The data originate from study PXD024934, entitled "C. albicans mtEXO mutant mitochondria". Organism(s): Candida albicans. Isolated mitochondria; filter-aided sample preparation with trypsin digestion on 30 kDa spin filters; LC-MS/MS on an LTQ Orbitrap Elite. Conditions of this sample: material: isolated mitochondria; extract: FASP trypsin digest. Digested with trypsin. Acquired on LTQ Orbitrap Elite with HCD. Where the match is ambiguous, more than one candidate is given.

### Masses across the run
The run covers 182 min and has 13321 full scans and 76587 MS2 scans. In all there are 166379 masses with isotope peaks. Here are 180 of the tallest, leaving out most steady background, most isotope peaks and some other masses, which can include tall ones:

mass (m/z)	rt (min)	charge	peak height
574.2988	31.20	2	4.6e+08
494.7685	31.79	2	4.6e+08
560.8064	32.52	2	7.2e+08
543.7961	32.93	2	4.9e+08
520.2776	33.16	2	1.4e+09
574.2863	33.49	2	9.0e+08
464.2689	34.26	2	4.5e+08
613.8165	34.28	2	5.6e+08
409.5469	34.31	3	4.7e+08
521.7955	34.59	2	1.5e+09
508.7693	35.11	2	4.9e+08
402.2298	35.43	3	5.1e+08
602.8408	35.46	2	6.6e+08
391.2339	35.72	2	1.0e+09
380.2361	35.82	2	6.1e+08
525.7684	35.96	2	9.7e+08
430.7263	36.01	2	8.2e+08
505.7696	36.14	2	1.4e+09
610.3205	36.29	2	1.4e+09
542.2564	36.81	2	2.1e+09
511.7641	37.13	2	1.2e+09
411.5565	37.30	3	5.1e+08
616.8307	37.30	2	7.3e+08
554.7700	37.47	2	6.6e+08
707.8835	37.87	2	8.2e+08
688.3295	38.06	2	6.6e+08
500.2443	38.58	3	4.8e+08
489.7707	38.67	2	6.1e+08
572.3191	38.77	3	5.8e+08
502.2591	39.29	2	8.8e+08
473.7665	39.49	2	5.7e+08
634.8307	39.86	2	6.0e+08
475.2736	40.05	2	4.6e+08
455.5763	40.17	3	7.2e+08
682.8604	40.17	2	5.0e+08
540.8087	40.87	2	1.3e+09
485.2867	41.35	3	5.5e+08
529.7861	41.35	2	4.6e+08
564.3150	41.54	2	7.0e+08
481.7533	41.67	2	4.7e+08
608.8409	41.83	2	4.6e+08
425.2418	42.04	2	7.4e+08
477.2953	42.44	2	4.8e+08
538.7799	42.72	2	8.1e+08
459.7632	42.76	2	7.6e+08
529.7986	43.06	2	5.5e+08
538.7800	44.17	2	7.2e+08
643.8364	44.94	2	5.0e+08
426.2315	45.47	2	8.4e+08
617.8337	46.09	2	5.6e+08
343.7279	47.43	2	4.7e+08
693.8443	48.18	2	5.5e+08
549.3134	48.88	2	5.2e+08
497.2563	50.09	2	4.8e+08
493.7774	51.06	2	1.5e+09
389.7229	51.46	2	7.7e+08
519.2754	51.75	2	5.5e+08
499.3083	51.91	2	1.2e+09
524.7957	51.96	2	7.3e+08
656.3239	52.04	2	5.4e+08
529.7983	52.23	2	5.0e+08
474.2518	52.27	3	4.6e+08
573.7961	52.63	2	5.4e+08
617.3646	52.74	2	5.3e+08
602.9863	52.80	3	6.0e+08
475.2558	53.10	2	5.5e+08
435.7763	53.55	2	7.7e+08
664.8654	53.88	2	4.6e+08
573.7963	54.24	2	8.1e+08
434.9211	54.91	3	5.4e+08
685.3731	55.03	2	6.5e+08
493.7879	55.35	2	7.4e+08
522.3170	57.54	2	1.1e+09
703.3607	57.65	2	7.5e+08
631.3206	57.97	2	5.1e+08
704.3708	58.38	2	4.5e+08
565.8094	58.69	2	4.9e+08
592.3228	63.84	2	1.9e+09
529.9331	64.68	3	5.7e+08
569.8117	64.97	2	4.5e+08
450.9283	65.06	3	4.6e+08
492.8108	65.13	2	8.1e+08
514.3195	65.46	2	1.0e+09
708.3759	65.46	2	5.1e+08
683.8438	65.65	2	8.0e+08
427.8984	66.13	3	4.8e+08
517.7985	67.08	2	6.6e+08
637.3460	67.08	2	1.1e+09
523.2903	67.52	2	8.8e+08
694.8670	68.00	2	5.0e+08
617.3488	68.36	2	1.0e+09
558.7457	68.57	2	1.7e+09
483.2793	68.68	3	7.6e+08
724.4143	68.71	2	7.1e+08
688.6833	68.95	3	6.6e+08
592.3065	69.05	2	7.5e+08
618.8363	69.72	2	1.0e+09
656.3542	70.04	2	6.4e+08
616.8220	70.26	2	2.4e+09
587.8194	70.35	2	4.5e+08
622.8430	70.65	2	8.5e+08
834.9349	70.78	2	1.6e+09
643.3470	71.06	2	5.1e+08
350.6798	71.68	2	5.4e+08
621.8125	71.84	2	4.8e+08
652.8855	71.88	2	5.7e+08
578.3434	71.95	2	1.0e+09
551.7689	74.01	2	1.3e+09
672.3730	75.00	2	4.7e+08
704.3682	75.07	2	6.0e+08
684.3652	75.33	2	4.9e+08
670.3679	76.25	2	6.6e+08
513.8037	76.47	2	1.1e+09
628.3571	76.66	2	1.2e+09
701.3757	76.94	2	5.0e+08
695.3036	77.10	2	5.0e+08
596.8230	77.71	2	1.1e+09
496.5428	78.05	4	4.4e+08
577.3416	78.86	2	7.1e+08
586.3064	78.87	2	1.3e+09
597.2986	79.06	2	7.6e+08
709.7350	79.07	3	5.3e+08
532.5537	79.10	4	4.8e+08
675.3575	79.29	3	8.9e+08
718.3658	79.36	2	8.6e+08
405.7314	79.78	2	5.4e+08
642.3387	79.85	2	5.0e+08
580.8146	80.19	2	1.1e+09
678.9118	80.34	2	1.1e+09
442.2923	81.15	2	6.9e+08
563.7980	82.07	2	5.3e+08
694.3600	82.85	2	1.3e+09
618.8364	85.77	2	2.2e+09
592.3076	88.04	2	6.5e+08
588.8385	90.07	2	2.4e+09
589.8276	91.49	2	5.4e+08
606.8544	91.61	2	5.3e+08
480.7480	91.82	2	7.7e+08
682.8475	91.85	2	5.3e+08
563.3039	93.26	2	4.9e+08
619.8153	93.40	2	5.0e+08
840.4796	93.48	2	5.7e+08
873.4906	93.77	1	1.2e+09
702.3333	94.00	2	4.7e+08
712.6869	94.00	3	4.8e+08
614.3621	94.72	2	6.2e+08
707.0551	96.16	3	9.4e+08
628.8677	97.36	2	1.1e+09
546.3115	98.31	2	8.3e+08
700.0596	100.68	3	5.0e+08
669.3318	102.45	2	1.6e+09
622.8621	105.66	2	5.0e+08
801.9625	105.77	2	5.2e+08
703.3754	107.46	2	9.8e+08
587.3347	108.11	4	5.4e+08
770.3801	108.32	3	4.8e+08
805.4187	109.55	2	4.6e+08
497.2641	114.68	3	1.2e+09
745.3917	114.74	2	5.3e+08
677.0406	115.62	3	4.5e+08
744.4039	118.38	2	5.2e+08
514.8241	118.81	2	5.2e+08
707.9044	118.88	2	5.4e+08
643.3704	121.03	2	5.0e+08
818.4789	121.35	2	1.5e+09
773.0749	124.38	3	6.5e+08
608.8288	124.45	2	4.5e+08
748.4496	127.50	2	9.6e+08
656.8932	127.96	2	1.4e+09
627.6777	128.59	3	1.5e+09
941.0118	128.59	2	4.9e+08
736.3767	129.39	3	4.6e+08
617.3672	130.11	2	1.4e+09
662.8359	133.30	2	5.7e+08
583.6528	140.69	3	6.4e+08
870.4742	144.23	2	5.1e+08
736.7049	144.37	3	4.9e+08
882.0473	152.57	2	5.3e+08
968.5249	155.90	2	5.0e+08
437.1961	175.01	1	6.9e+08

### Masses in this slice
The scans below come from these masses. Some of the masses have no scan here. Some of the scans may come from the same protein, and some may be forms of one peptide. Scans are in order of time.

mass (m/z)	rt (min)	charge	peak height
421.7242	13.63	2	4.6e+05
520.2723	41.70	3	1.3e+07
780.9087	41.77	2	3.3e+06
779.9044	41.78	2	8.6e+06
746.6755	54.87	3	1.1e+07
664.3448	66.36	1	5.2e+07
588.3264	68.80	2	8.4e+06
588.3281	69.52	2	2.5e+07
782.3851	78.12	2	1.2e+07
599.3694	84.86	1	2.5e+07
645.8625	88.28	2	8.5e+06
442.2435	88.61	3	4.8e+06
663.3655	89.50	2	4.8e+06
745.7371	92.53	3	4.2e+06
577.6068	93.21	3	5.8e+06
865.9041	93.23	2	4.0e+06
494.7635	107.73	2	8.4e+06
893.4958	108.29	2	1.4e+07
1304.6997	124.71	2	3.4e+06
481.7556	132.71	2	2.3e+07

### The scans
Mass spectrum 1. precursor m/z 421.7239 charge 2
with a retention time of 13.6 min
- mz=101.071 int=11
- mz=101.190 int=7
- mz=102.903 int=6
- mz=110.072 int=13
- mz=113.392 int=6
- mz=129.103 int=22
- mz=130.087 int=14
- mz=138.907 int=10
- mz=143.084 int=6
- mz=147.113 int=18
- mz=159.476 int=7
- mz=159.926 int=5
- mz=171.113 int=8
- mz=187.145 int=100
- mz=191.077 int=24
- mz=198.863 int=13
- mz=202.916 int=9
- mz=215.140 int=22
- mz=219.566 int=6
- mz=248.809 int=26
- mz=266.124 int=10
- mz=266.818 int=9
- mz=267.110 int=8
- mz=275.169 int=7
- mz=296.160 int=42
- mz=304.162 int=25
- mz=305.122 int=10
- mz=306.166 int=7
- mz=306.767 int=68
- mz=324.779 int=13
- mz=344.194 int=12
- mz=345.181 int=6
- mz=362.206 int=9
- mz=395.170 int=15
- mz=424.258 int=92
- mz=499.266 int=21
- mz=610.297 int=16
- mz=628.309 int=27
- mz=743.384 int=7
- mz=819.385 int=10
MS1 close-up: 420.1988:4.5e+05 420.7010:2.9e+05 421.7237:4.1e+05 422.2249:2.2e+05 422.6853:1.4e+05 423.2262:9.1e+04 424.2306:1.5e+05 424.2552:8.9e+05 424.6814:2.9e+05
Marked peaks:
y1+ +K 147.113
y3+ +QS 362.206
y4+ +H 499.266
y5+ +E 628.309
b2+ +TL 215.140
y1-H2O+ 129.103
y1-NH3+ 130.087
y3-H2O+ 344.194
y3-NH3+ 345.181
y5-H2O+ 610.297
a2+ 187.145
int EHQ 395.170
immonium Q 101.071
immonium H 110.072
Proposed sequence: TLEHQSK
Confidence in the match: moderate, 80%

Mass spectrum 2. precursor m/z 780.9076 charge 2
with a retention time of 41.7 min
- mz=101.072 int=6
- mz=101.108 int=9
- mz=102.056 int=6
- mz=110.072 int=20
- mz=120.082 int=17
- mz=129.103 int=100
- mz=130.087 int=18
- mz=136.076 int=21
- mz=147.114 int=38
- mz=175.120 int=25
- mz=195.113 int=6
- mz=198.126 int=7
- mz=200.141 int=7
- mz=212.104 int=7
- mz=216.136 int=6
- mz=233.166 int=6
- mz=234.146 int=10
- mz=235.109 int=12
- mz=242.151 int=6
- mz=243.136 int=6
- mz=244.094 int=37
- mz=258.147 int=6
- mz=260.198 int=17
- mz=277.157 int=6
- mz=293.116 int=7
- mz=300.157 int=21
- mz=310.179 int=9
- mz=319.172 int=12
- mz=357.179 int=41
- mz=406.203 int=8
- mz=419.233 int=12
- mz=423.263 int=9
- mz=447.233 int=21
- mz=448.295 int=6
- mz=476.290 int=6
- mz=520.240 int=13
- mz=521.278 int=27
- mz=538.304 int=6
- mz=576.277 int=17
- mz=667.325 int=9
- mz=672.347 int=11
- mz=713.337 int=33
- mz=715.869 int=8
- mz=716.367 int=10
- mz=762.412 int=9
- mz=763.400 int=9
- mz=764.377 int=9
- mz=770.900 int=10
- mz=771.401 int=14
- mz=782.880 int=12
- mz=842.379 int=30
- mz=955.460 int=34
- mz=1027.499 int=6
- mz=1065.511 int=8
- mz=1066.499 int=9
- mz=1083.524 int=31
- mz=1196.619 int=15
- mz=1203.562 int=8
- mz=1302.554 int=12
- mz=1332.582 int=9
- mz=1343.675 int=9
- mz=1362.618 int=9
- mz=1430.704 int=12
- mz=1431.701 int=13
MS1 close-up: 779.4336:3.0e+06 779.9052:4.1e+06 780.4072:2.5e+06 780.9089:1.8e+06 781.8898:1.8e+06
Marked peaks:
y1+ +R 175.120
y3+ +GS 319.172
y4+ +Q 447.233
y5+ +E 576.277
y6+ +H 713.337
y7+ +E 842.379
y8+ +L 955.460
y9+ +Q 1083.524
y10+ +L 1196.619
y11+ +F 1343.675
y11++ 672.347
y12+ +S 1430.704
y12++ 715.869
b2+ +KS 216.136
b4+ +FL 476.290
y9-H2O+ 1065.511
y9-NH3+ 1066.499
b2-H2O+ 198.126
a1+ 101.108
a4+ 448.295
parent-H2O++ 770.900
parent-NH3++ 771.401
immonium Q 101.072
immonium E 102.056
immonium H 110.072
immonium F 120.082
y12++ 13C 716.367
y12+ 13C 1431.701
Proposed sequence: KSFLQLEHEQGSR picked at isotope +2
Confidence in the match: very strong, 99%

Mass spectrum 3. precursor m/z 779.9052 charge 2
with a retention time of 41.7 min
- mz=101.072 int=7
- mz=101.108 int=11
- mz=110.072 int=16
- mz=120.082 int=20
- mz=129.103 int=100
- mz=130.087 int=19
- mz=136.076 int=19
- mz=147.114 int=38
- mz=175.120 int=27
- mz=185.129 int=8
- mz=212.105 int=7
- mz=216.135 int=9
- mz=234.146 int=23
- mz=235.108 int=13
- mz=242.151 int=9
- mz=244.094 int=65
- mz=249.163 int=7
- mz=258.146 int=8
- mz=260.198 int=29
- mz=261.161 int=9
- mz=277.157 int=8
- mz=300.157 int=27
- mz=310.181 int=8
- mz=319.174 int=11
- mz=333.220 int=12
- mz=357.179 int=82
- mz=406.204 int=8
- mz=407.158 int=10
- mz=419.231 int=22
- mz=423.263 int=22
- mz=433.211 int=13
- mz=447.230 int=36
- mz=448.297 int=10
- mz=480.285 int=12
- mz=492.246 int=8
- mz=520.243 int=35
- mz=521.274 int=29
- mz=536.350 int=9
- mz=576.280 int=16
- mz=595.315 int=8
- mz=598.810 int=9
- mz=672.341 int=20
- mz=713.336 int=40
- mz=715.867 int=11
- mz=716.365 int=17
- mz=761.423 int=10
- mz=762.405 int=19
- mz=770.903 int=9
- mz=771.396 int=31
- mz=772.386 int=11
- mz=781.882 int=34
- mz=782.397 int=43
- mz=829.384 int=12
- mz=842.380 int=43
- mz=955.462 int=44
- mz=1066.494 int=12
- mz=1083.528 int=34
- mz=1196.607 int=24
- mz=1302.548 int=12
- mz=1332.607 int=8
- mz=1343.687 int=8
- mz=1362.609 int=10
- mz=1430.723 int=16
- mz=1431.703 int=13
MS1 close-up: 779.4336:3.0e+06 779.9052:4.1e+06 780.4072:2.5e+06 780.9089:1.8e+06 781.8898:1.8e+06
Marked peaks:
y1+ +R 175.120
y3+ +GS 319.174
y4+ +Q 447.230
y5+ +E 576.280
y6+ +H 713.336
y6++ 357.179
y7+ +E 842.380
y8+ +L 955.462
y9+ +Q 1083.528
y10+ +L 1196.607
y10++ 598.810
y11+ +F 1343.687
y11++ 672.341
y12+ +S 1430.723
y12++ 715.867
b2+ +KS 216.135
y9-NH3+ 1066.494
a1+ 101.108
parent-H2O++ 770.903
parent-NH3++ 771.396
immonium Q 101.072
immonium H 110.072
immonium F 120.082
y12++ 13C 716.365
Proposed sequence: KSFLQLEHEQGSR
Confidence in the match: very strong, 99%

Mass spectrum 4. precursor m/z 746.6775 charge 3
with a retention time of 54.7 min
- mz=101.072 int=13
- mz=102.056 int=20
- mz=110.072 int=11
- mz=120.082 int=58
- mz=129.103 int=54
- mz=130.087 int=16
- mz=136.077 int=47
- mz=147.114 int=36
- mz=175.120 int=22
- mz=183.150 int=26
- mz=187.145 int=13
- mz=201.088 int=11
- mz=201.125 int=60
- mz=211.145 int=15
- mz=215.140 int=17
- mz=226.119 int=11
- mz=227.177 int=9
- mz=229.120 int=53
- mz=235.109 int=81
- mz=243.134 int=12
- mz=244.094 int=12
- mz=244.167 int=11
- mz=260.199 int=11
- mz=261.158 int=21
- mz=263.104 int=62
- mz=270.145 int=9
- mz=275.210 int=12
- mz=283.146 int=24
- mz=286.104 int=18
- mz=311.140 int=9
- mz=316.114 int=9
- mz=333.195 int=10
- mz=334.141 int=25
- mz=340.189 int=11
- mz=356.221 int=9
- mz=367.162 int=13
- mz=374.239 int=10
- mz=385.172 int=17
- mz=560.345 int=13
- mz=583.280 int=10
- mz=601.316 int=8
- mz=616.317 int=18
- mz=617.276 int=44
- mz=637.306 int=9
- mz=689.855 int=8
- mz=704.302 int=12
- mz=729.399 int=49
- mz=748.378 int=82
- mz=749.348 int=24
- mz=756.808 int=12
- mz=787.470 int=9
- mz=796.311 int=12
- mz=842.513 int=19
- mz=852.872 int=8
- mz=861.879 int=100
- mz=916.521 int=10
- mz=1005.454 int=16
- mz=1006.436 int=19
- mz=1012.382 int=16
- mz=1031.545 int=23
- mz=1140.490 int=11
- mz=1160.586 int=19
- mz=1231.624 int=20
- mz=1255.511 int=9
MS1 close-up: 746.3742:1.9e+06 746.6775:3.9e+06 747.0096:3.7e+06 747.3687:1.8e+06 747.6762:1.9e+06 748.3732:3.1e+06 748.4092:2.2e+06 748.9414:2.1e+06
Marked peaks:
y1+ +R 175.120
y7+ 796.311
y9+ +TD 1012.382
y10+ +K 1140.490
y11+ +D 1255.511
y13++ +EQ 756.808
y15++ +PI 861.879
y18++ +SSI 1005.454
b2+ +VE 229.120
y15-H2O++ 852.872
b4-H2O+ 385.172
a2+ 201.125
int PIE 340.189
int PIEQD 583.280
immonium Q 101.072
immonium E 102.056
Proposed sequence: VESSIPIEQDKTDSEC(+57.02)GMGR
Confidence in the match: strong, 90%

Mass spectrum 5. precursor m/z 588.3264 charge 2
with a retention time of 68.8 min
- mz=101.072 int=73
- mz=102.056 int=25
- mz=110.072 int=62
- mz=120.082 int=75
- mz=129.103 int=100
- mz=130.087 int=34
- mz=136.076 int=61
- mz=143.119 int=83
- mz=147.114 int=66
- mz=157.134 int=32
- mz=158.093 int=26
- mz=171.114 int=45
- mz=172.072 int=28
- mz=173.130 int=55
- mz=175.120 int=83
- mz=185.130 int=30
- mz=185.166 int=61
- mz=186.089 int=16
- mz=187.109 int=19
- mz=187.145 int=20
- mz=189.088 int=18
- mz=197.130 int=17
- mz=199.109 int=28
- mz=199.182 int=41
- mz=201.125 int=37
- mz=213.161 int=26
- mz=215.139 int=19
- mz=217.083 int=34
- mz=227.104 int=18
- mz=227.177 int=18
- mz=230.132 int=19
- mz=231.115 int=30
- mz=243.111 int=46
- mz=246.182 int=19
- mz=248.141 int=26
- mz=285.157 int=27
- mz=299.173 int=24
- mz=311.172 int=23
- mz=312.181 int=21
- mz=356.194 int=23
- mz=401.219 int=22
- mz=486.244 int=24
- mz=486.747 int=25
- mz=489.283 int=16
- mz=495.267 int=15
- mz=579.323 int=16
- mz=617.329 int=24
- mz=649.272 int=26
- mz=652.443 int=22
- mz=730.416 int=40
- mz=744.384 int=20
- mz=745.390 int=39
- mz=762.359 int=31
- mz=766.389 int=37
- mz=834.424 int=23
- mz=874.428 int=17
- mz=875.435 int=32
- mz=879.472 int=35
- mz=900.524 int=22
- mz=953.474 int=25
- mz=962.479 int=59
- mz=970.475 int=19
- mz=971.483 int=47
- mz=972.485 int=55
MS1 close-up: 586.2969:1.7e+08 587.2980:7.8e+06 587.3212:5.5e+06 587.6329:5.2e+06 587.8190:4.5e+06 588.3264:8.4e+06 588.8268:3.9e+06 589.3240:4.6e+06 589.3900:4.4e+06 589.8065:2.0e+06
Marked peaks:
y1+ +K 147.114
y2+ +V 246.182
y5+ +NQE 617.329
y6+ +I 730.416
y8+ +GI 900.524
y1-H2O+ 129.103
y1-NH3+ 130.087
a1+ 101.072
a2+ 248.141
parent-H2O++ 579.323
immonium E 102.056
immonium F 120.082
Proposed sequence: QFGIINQEVK
Confidence in the match: very strong, 99%

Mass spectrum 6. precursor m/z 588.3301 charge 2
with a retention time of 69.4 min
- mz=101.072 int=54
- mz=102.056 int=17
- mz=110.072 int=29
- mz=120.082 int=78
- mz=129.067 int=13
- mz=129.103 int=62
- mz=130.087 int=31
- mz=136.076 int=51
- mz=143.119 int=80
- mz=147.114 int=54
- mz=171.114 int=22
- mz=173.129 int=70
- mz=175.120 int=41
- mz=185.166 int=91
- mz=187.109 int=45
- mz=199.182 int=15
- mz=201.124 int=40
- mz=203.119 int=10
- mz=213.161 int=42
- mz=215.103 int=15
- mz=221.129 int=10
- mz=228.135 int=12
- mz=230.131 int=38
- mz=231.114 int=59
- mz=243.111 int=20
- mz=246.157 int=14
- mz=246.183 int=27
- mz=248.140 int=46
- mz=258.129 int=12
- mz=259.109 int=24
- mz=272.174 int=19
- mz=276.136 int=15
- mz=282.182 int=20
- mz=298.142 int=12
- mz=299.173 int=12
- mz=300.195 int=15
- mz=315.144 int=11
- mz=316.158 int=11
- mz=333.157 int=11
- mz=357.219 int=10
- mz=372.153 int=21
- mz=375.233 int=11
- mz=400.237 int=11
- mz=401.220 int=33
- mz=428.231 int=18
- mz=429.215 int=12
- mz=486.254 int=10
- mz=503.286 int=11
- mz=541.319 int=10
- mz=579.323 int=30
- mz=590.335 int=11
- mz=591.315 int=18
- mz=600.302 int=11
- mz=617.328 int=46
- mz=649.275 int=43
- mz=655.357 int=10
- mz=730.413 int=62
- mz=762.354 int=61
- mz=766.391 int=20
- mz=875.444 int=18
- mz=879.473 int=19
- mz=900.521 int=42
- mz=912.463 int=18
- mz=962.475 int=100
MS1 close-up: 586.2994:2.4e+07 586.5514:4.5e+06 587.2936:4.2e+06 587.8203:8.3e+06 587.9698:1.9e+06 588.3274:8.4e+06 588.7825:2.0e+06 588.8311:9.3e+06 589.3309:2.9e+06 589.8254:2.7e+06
Same precursor as scan 5. Shared peaks include that scan's y1+, y2+, y5+, y6+ and y8+.
Marked peaks:
y1+ +K 147.114
y2+ +V 246.183
y4+ +QE 503.286
y5+ +N 617.328
y6+ +I 730.413
y8+ +GI 900.521
b2+ +QF 276.136
b3+ +G 333.157
y1-H2O+ 129.103
y1-NH3+ 130.087
y3-H2O+ 357.219
y4-NH3+ 486.254
y5-NH3+ 600.302
b2-NH3+ 259.109
b3-H2O+ 315.144
b4-H2O+ 428.231
b4-NH3+ 429.215
b5-H2O+ 541.319
b6-H2O+ 655.357
b8-H2O+ 912.463
a1+ 101.072
a2+ 248.140
parent-H2O++ 579.323
int NQE 372.153
immonium E 102.056
immonium F 120.082
Proposed sequence: QFGIINQEVK
Confidence in the match: very strong, 99%

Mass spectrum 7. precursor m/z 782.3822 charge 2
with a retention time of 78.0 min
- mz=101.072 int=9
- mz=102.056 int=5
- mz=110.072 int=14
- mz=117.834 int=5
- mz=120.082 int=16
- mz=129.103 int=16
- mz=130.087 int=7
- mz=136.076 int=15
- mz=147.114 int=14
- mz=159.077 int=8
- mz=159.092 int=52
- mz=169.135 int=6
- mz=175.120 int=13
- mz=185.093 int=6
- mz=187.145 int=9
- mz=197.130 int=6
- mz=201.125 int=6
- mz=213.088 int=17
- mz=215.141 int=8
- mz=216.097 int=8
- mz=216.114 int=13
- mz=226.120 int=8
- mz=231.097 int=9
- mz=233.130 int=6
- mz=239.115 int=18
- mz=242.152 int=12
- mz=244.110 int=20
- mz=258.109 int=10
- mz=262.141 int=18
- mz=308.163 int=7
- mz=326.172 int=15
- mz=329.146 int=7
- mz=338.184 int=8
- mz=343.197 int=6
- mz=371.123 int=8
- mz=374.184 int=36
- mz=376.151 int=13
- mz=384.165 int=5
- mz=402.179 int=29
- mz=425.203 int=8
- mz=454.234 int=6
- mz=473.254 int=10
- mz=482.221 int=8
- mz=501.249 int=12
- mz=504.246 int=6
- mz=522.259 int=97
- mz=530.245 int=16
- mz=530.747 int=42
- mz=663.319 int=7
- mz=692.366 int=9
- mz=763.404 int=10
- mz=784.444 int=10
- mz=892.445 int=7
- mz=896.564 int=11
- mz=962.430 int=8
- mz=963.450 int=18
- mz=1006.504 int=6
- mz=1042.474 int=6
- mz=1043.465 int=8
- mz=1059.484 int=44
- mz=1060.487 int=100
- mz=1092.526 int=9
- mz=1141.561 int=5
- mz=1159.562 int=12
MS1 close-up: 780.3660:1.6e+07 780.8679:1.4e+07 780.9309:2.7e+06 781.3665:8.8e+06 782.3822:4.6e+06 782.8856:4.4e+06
Marked peaks:
y1+ +K 147.114
y2+ +D 262.141
y3+ +Y 425.203
y4+ +P 522.259
y6+ +GI 692.366
y7+ +A 763.404
y8+ +E 892.445
y10+ +EA 1092.526
b2+ +ET 231.097
y1-H2O+ 129.103
y1-NH3+ 130.087
y4-H2O+ 504.246
b2-H2O+ 213.088
b3-H2O+ 326.172
b4-H2O+ 454.234
a1+ 102.056
int AGI 242.152
int EAG 258.109
int QEA 329.146
int TLQ 343.197
int PYD 376.151
immonium Q 101.072
immonium Y 136.076
Proposed sequence: ETLQEAEAGIPYDK
Confidence in the match: very strong, 99%

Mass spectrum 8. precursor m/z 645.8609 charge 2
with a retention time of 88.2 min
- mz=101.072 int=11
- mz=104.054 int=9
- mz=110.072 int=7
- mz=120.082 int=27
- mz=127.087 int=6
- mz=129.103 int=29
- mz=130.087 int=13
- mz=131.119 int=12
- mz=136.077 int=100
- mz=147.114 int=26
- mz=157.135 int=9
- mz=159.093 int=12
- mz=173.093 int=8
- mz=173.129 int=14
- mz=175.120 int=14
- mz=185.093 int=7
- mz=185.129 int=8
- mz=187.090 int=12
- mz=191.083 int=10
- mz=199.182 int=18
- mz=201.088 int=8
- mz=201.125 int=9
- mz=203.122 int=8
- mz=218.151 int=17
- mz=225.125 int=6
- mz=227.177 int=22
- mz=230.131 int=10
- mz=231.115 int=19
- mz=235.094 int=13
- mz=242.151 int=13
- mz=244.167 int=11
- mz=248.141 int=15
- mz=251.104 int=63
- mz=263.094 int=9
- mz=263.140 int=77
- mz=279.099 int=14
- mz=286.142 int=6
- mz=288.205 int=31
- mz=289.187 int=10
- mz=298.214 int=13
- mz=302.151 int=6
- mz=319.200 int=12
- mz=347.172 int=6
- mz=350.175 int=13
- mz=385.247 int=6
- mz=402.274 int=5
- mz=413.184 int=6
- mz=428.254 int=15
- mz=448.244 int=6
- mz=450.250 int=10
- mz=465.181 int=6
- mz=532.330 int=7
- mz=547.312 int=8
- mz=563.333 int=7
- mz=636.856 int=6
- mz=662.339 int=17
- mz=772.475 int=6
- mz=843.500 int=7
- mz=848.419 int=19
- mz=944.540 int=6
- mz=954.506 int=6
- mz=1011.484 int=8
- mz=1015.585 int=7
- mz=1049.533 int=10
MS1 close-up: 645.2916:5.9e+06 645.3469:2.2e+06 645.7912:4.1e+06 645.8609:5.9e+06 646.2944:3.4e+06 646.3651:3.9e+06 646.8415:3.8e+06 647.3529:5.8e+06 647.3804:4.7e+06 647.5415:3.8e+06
Marked peaks:
y1+ +K 147.114
y2+ +A 218.151
y3+ +A 289.187
y4+ +L 402.274
y8+ 843.500
y9+ +T 944.540
y10+ +A 1015.585
b3+ +QFA 347.172
y1-H2O+ 129.103
y1-NH3+ 130.087
y2-NH3+ 201.125
y4-NH3+ 385.247
a1+ 101.072
a2+ 248.141
parent-H2O++ 636.856
immonium F 120.082
Proposed sequence: QFATAEQLLAAK
Confidence in the match: very strong, 99%
Further peaks fit a co-eluting peptide: DYYWDVETAK, 2+, precursor 645.29. Ions: b2+ 279.099, y3+ 319.200, y4+ 448.244, y5+ 547.312, y6+ 662.339, y7+ 848.419, y8+ 1011.484

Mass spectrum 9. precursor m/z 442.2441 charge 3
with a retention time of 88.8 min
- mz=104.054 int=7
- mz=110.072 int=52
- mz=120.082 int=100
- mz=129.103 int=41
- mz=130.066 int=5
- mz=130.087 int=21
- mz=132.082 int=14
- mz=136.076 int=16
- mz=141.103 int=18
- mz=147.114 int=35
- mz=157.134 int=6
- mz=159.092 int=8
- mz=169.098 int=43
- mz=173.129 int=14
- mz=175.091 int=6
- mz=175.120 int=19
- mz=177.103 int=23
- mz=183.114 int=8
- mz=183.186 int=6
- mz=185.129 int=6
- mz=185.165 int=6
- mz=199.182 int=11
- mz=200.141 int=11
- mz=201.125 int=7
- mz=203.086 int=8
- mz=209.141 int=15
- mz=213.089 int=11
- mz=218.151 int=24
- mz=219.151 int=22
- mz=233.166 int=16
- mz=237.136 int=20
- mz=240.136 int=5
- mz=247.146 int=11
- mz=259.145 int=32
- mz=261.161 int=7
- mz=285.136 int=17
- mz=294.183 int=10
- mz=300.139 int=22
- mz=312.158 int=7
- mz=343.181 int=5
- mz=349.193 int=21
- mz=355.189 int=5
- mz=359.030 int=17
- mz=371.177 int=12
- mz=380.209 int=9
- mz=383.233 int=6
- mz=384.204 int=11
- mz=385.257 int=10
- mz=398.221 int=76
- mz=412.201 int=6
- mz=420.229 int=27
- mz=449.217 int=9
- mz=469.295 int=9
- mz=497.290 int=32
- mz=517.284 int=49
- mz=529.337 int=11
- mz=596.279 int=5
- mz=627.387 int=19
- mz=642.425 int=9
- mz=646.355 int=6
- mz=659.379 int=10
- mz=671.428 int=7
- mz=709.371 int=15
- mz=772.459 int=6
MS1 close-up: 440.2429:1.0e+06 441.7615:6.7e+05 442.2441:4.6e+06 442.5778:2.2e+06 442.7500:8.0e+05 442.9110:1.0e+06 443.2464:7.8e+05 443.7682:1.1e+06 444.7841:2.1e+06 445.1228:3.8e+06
Marked peaks:
y1+ +K 147.114
y2+ +A 218.151
y3+ +M 349.193
y4+ +A 420.229
y5+ +P 517.284
y5++ 259.145
b2+ +LF 261.161
b3+ +H 398.221
b4+ +V 497.290
b6+ +PD 709.371
b6++ 355.189
y1-H2O+ 129.103
y1-NH3+ 130.087
y2-H2O+ 200.141
y2-NH3+ 201.125
b3-H2O+ 380.209
a2+ 233.166
a4+ 469.295
int PA-CO 141.103
int PA 169.098
int AM-CO 175.091
int AM 203.086
int HV-CO 209.141
int PD 213.089
int HV 237.136
int FH 285.136
int PAM 300.139
int VPD 312.158
int PAMA 371.177
int FHV 384.204
int HVPD 449.217
immonium M 104.054
immonium H 110.072
immonium F 120.082
Proposed sequence: LFHVPDVPAMAK
Confidence in the match: very strong, 99%

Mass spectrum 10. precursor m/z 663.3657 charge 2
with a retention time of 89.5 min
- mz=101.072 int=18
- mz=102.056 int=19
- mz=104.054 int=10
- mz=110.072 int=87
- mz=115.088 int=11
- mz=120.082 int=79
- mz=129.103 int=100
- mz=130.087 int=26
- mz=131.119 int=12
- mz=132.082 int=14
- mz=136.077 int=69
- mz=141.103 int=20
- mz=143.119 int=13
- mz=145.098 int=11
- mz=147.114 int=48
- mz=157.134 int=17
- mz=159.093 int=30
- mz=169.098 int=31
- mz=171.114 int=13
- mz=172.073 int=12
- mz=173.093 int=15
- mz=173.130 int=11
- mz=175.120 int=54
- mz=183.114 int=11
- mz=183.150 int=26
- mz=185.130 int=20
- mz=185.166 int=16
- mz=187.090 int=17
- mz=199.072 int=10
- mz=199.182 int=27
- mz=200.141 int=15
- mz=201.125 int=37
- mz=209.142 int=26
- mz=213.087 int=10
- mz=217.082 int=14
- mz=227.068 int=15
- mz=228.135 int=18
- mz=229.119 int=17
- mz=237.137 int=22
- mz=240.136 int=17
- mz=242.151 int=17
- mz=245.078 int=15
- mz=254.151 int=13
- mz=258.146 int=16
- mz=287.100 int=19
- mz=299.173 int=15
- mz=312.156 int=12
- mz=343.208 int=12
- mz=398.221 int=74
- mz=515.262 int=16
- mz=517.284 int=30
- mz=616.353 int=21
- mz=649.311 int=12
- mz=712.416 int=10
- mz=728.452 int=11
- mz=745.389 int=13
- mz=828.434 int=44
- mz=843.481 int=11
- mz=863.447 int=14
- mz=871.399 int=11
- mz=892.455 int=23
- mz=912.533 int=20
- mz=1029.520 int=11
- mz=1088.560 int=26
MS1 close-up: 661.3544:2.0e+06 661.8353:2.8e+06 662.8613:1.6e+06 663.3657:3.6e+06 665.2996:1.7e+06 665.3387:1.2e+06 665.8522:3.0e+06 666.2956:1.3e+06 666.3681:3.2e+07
Marked peaks:
y1+ +K 147.114
y5+ 517.284
y6+ +V 616.353
y8+ +PD 828.434
b3+ +LFH 398.221
y1-H2O+ 129.103
y1-NH3+ 130.087
y2-H2O+ 200.141
y2-NH3+ 201.125
int VPD 312.156
immonium M 104.054
immonium H 110.072
immonium F 120.082
Proposed sequence: LFHVPDVPAMAK picked at isotope +1
Confidence in the match: moderate, 75%

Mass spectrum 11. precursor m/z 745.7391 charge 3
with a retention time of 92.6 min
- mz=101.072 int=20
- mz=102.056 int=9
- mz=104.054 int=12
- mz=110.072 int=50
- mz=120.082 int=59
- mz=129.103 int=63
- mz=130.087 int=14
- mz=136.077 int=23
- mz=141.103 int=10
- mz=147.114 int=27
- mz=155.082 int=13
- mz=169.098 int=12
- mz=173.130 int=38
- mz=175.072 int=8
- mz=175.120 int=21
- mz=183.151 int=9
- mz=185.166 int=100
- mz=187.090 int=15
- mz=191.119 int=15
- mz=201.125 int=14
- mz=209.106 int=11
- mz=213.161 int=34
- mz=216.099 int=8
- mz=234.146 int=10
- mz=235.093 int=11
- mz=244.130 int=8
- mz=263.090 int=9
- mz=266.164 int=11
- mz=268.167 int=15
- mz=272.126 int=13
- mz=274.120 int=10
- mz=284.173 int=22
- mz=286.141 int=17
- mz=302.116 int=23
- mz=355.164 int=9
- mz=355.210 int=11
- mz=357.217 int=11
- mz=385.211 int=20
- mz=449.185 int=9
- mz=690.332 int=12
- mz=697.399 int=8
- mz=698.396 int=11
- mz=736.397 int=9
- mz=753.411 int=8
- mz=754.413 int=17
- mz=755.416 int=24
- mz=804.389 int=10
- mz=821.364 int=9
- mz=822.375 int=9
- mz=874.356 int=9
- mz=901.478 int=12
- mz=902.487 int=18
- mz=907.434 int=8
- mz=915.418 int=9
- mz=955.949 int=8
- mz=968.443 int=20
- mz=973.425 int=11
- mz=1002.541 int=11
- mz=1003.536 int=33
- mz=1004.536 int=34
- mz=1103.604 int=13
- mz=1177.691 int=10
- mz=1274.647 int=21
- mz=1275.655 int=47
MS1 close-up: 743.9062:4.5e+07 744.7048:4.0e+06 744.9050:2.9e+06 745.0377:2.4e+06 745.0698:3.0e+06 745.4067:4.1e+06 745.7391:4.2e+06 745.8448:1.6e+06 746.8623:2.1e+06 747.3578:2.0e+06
Marked peaks:
y1+ +K 147.114
y2+ +S 234.146
y11+ 1177.691
b2+ +KD 244.130
b3++ +E 187.090
y1-H2O+ 129.103
y1-NH3+ 130.087
b3-H2O+ 355.164
immonium Q 101.072
immonium E 102.056
immonium F 120.082
Proposed sequence: KDENGQQQKPSVISSLLFSK picked at isotope +2
Confidence in the match: weak, 40%

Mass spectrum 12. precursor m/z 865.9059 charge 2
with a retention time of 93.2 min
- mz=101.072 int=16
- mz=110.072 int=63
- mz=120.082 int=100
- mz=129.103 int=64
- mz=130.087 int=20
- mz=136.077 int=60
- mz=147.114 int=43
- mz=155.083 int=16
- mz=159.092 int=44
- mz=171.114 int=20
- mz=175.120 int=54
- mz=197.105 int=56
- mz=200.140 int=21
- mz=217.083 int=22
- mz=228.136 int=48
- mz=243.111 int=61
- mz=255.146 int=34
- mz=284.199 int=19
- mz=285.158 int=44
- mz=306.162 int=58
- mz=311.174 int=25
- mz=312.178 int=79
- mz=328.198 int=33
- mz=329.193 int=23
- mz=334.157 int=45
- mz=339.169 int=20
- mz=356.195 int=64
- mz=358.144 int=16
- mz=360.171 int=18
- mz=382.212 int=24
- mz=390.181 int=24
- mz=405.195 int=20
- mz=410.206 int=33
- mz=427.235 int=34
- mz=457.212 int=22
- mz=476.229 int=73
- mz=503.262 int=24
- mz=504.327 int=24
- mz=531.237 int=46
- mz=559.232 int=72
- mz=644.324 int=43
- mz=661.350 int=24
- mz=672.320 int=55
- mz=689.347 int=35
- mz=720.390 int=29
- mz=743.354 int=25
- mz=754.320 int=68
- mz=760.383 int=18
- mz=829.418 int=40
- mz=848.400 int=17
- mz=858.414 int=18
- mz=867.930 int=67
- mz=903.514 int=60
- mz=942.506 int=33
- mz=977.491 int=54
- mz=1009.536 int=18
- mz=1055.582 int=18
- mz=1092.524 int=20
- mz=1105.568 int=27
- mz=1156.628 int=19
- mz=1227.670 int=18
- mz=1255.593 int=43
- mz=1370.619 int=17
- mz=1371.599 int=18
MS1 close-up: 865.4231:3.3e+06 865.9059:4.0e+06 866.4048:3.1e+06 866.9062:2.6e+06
Marked peaks:
y1+ +R 175.120
y3+ +GP 329.193
y6+ +MFL 720.390
y8+ +QE 977.491
y9+ +D 1092.524
y10+ +Y 1255.593
y11+ +D 1370.619
b4+ 476.229
b6+ +YD 754.320
y2-NH3+ 255.146
b2-NH3+ 197.105
immonium Q 101.072
immonium F 120.082
immonium Y 136.077
Proposed sequence: GRFDYDQEMFLGPR
Confidence in the match: very strong, 99%

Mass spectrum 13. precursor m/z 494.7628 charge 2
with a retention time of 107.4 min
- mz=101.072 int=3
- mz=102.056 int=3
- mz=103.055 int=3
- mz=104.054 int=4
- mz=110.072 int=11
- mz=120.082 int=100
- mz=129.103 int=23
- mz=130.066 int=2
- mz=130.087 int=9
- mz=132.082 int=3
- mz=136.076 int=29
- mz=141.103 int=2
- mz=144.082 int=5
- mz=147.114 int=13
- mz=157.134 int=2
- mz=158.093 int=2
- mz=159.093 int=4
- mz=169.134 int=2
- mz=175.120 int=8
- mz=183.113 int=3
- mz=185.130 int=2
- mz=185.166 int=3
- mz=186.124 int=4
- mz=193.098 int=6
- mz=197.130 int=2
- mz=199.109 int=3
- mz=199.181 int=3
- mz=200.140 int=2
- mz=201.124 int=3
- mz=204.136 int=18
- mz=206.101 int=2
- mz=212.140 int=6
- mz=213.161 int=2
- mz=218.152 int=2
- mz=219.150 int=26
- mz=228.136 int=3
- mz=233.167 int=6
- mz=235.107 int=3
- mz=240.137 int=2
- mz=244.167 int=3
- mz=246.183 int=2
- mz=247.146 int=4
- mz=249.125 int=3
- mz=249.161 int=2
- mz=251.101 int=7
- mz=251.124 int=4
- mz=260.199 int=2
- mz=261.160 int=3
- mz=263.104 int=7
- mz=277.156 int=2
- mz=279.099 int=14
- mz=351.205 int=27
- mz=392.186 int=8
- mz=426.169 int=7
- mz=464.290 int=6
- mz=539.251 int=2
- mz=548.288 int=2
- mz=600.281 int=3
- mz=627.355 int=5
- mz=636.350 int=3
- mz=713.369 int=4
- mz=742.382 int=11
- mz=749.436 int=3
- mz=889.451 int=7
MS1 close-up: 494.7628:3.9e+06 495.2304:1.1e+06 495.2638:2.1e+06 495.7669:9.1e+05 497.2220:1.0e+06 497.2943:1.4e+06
Marked peaks:
y1+ +K 147.114
y2+ +G 204.136
y3+ +F 351.205
y4+ +L 464.290
y5+ +Y 627.355
y6+ +D 742.382
y7+ +F 889.451
b2+ +VF 247.146
y1-H2O+ 129.103
y1-NH3+ 130.087
y2-H2O+ 186.124
a2+ 219.150
int LF-CO 233.167
int FD-CO 235.107
int YL-CO 249.161
int LF 261.160
int FD 263.104
int YL 277.156
int DY 279.099
int DYL 392.186
int FDY 426.169
int FDYL 539.251
immonium F 120.082
immonium Y 136.076
Proposed sequence: VFDYLFGK
Confidence in the match: very strong, 99%

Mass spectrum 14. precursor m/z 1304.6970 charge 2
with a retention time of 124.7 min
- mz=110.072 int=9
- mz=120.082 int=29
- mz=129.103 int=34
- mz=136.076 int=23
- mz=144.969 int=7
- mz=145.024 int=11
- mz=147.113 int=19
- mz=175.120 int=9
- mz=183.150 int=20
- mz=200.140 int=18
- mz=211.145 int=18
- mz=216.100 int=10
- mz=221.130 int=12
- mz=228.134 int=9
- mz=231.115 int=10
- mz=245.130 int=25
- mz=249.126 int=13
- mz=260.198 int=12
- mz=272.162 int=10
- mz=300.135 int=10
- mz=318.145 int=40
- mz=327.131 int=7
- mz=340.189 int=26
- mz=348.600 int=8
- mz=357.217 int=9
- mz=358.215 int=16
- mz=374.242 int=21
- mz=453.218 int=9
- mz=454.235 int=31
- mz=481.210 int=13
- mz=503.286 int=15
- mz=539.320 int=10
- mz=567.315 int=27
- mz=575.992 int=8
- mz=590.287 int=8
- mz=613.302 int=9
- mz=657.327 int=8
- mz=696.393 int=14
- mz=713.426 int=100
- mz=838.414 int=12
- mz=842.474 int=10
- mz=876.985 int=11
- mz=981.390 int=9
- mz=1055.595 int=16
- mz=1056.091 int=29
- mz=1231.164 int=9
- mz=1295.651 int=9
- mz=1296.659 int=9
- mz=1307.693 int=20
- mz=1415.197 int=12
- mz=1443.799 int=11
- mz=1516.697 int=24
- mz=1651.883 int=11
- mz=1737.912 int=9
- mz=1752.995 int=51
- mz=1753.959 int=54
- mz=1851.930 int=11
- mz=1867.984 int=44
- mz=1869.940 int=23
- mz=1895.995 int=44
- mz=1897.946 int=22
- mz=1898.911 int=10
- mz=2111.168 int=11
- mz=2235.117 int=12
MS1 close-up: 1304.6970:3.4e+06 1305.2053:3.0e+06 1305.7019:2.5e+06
Marked peaks:
y1+ +K 147.113
y2+ +L 260.198
y3+ +N 374.242
y4+ +E 503.286
y6+ +PL 713.426
y16+ 1752.995
y16++ 876.985
y19++ +PFI 1055.595
y22++ +TSY 1231.164
b2+ +FT 249.126
b17+ 1895.995
y1-H2O+ 129.103
y3-NH3+ 357.217
y6-NH3+ 696.393
b2-H2O+ 231.115
b3-H2O+ 318.145
b4-H2O+ 481.210
b7-H2O+ 838.414
a2+ 221.130
a17+ 1867.984
int IP-CO 183.150
int NL-CO 200.140
int IP 211.145
int NL 228.134
int PF 245.130
int PLE 340.189
int PFI 358.215
int PLEN 454.235
int PLENL 567.315
immonium F 120.082
immonium Y 136.076
y19++ 13C 1056.091
Proposed sequence: FTSYPFIPGRPTPAYTVPLENLK
Confidence in the match: strong, 90%

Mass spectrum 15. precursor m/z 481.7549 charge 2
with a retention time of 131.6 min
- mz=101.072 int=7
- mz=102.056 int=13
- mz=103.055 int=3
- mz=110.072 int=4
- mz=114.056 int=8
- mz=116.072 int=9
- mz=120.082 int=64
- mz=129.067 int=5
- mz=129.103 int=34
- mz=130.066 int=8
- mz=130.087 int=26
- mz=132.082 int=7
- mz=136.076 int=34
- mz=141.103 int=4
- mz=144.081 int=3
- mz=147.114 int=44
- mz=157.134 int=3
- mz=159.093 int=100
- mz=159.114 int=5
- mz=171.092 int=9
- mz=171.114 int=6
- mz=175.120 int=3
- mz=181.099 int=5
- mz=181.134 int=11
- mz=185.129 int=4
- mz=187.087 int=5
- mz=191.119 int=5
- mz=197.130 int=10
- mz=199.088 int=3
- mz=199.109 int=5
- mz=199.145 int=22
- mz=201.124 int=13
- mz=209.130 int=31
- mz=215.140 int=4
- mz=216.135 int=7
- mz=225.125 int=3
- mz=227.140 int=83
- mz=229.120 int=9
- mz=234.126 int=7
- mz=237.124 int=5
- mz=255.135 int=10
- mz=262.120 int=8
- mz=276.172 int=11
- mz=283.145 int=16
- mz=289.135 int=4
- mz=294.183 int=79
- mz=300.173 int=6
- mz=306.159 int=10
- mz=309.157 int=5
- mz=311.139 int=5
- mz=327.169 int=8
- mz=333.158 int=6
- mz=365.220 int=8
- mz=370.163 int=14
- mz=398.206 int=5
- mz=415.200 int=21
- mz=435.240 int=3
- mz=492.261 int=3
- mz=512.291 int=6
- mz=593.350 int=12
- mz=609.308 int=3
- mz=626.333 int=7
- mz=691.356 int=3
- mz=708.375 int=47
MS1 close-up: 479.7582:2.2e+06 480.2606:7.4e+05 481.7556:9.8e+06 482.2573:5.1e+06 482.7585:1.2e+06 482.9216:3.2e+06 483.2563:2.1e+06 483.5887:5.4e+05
Marked peaks: no ion series assigned
Proposed sequence: no peptide assigned

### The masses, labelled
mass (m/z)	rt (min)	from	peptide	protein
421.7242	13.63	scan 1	TLEHQSK (uncertain)	SHY1, if the peptide is right
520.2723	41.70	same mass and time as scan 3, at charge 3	KSFLQLEHEQGSR	SHY1
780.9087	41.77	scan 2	KSFLQLEHEQGSR picked at isotope +2	SHY1
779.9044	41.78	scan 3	KSFLQLEHEQGSR	SHY1
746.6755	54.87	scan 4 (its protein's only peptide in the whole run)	VESSIPIEQDKTDSEC(+57.02)GMGR	NIF3 (rests on one peptide)
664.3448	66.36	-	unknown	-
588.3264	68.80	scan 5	QFGIINQEVK	Uncharacterized protein (A0A1D8PDG9)
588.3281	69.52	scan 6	QFGIINQEVK	Uncharacterized protein (A0A1D8PDG9)
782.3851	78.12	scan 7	ETLQEAEAGIPYDK	Uncharacterized protein (A0A1D8PDG9)
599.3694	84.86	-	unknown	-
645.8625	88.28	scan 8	QFATAEQLLAAK	SHY1
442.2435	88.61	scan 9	LFHVPDVPAMAK	SHY1
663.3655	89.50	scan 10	LFHVPDVPAMAK picked at isotope +1 (uncertain)	SHY1, if the peptide is right
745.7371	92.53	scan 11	KDENGQQQKPSVISSLLFSK picked at isotope +2 (only a guess)	SHY1, if the peptide is right
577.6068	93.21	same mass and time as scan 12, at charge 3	GRFDYDQEMFLGPR	SHY1
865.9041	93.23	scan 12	GRFDYDQEMFLGPR	SHY1
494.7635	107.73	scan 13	VFDYLFGK	Uncharacterized protein (A0A1D8PDG9)
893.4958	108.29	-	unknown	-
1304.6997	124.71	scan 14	FTSYPFIPGRPTPAYTVPLENLK	Uncharacterized protein (A0A1D8PDG9)
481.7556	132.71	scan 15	unknown	-

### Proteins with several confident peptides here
- Scans 2, 3, 8, 9 and 12: 4 peptides of SURF1-like protein (SHY1, Q5APC5). These scans cover residues 122-135, 202-226 and 340-351 of its 359 residues. Scans 1, 10 and 11 may belong here too.
- Scans 5, 6, 7, 13 and 14: 4 peptides of Uncharacterized protein (CAALFM_C105210CA, A0A1D8PDG9). These scans cover residues 224-246 and 298-329 of its 385 residues.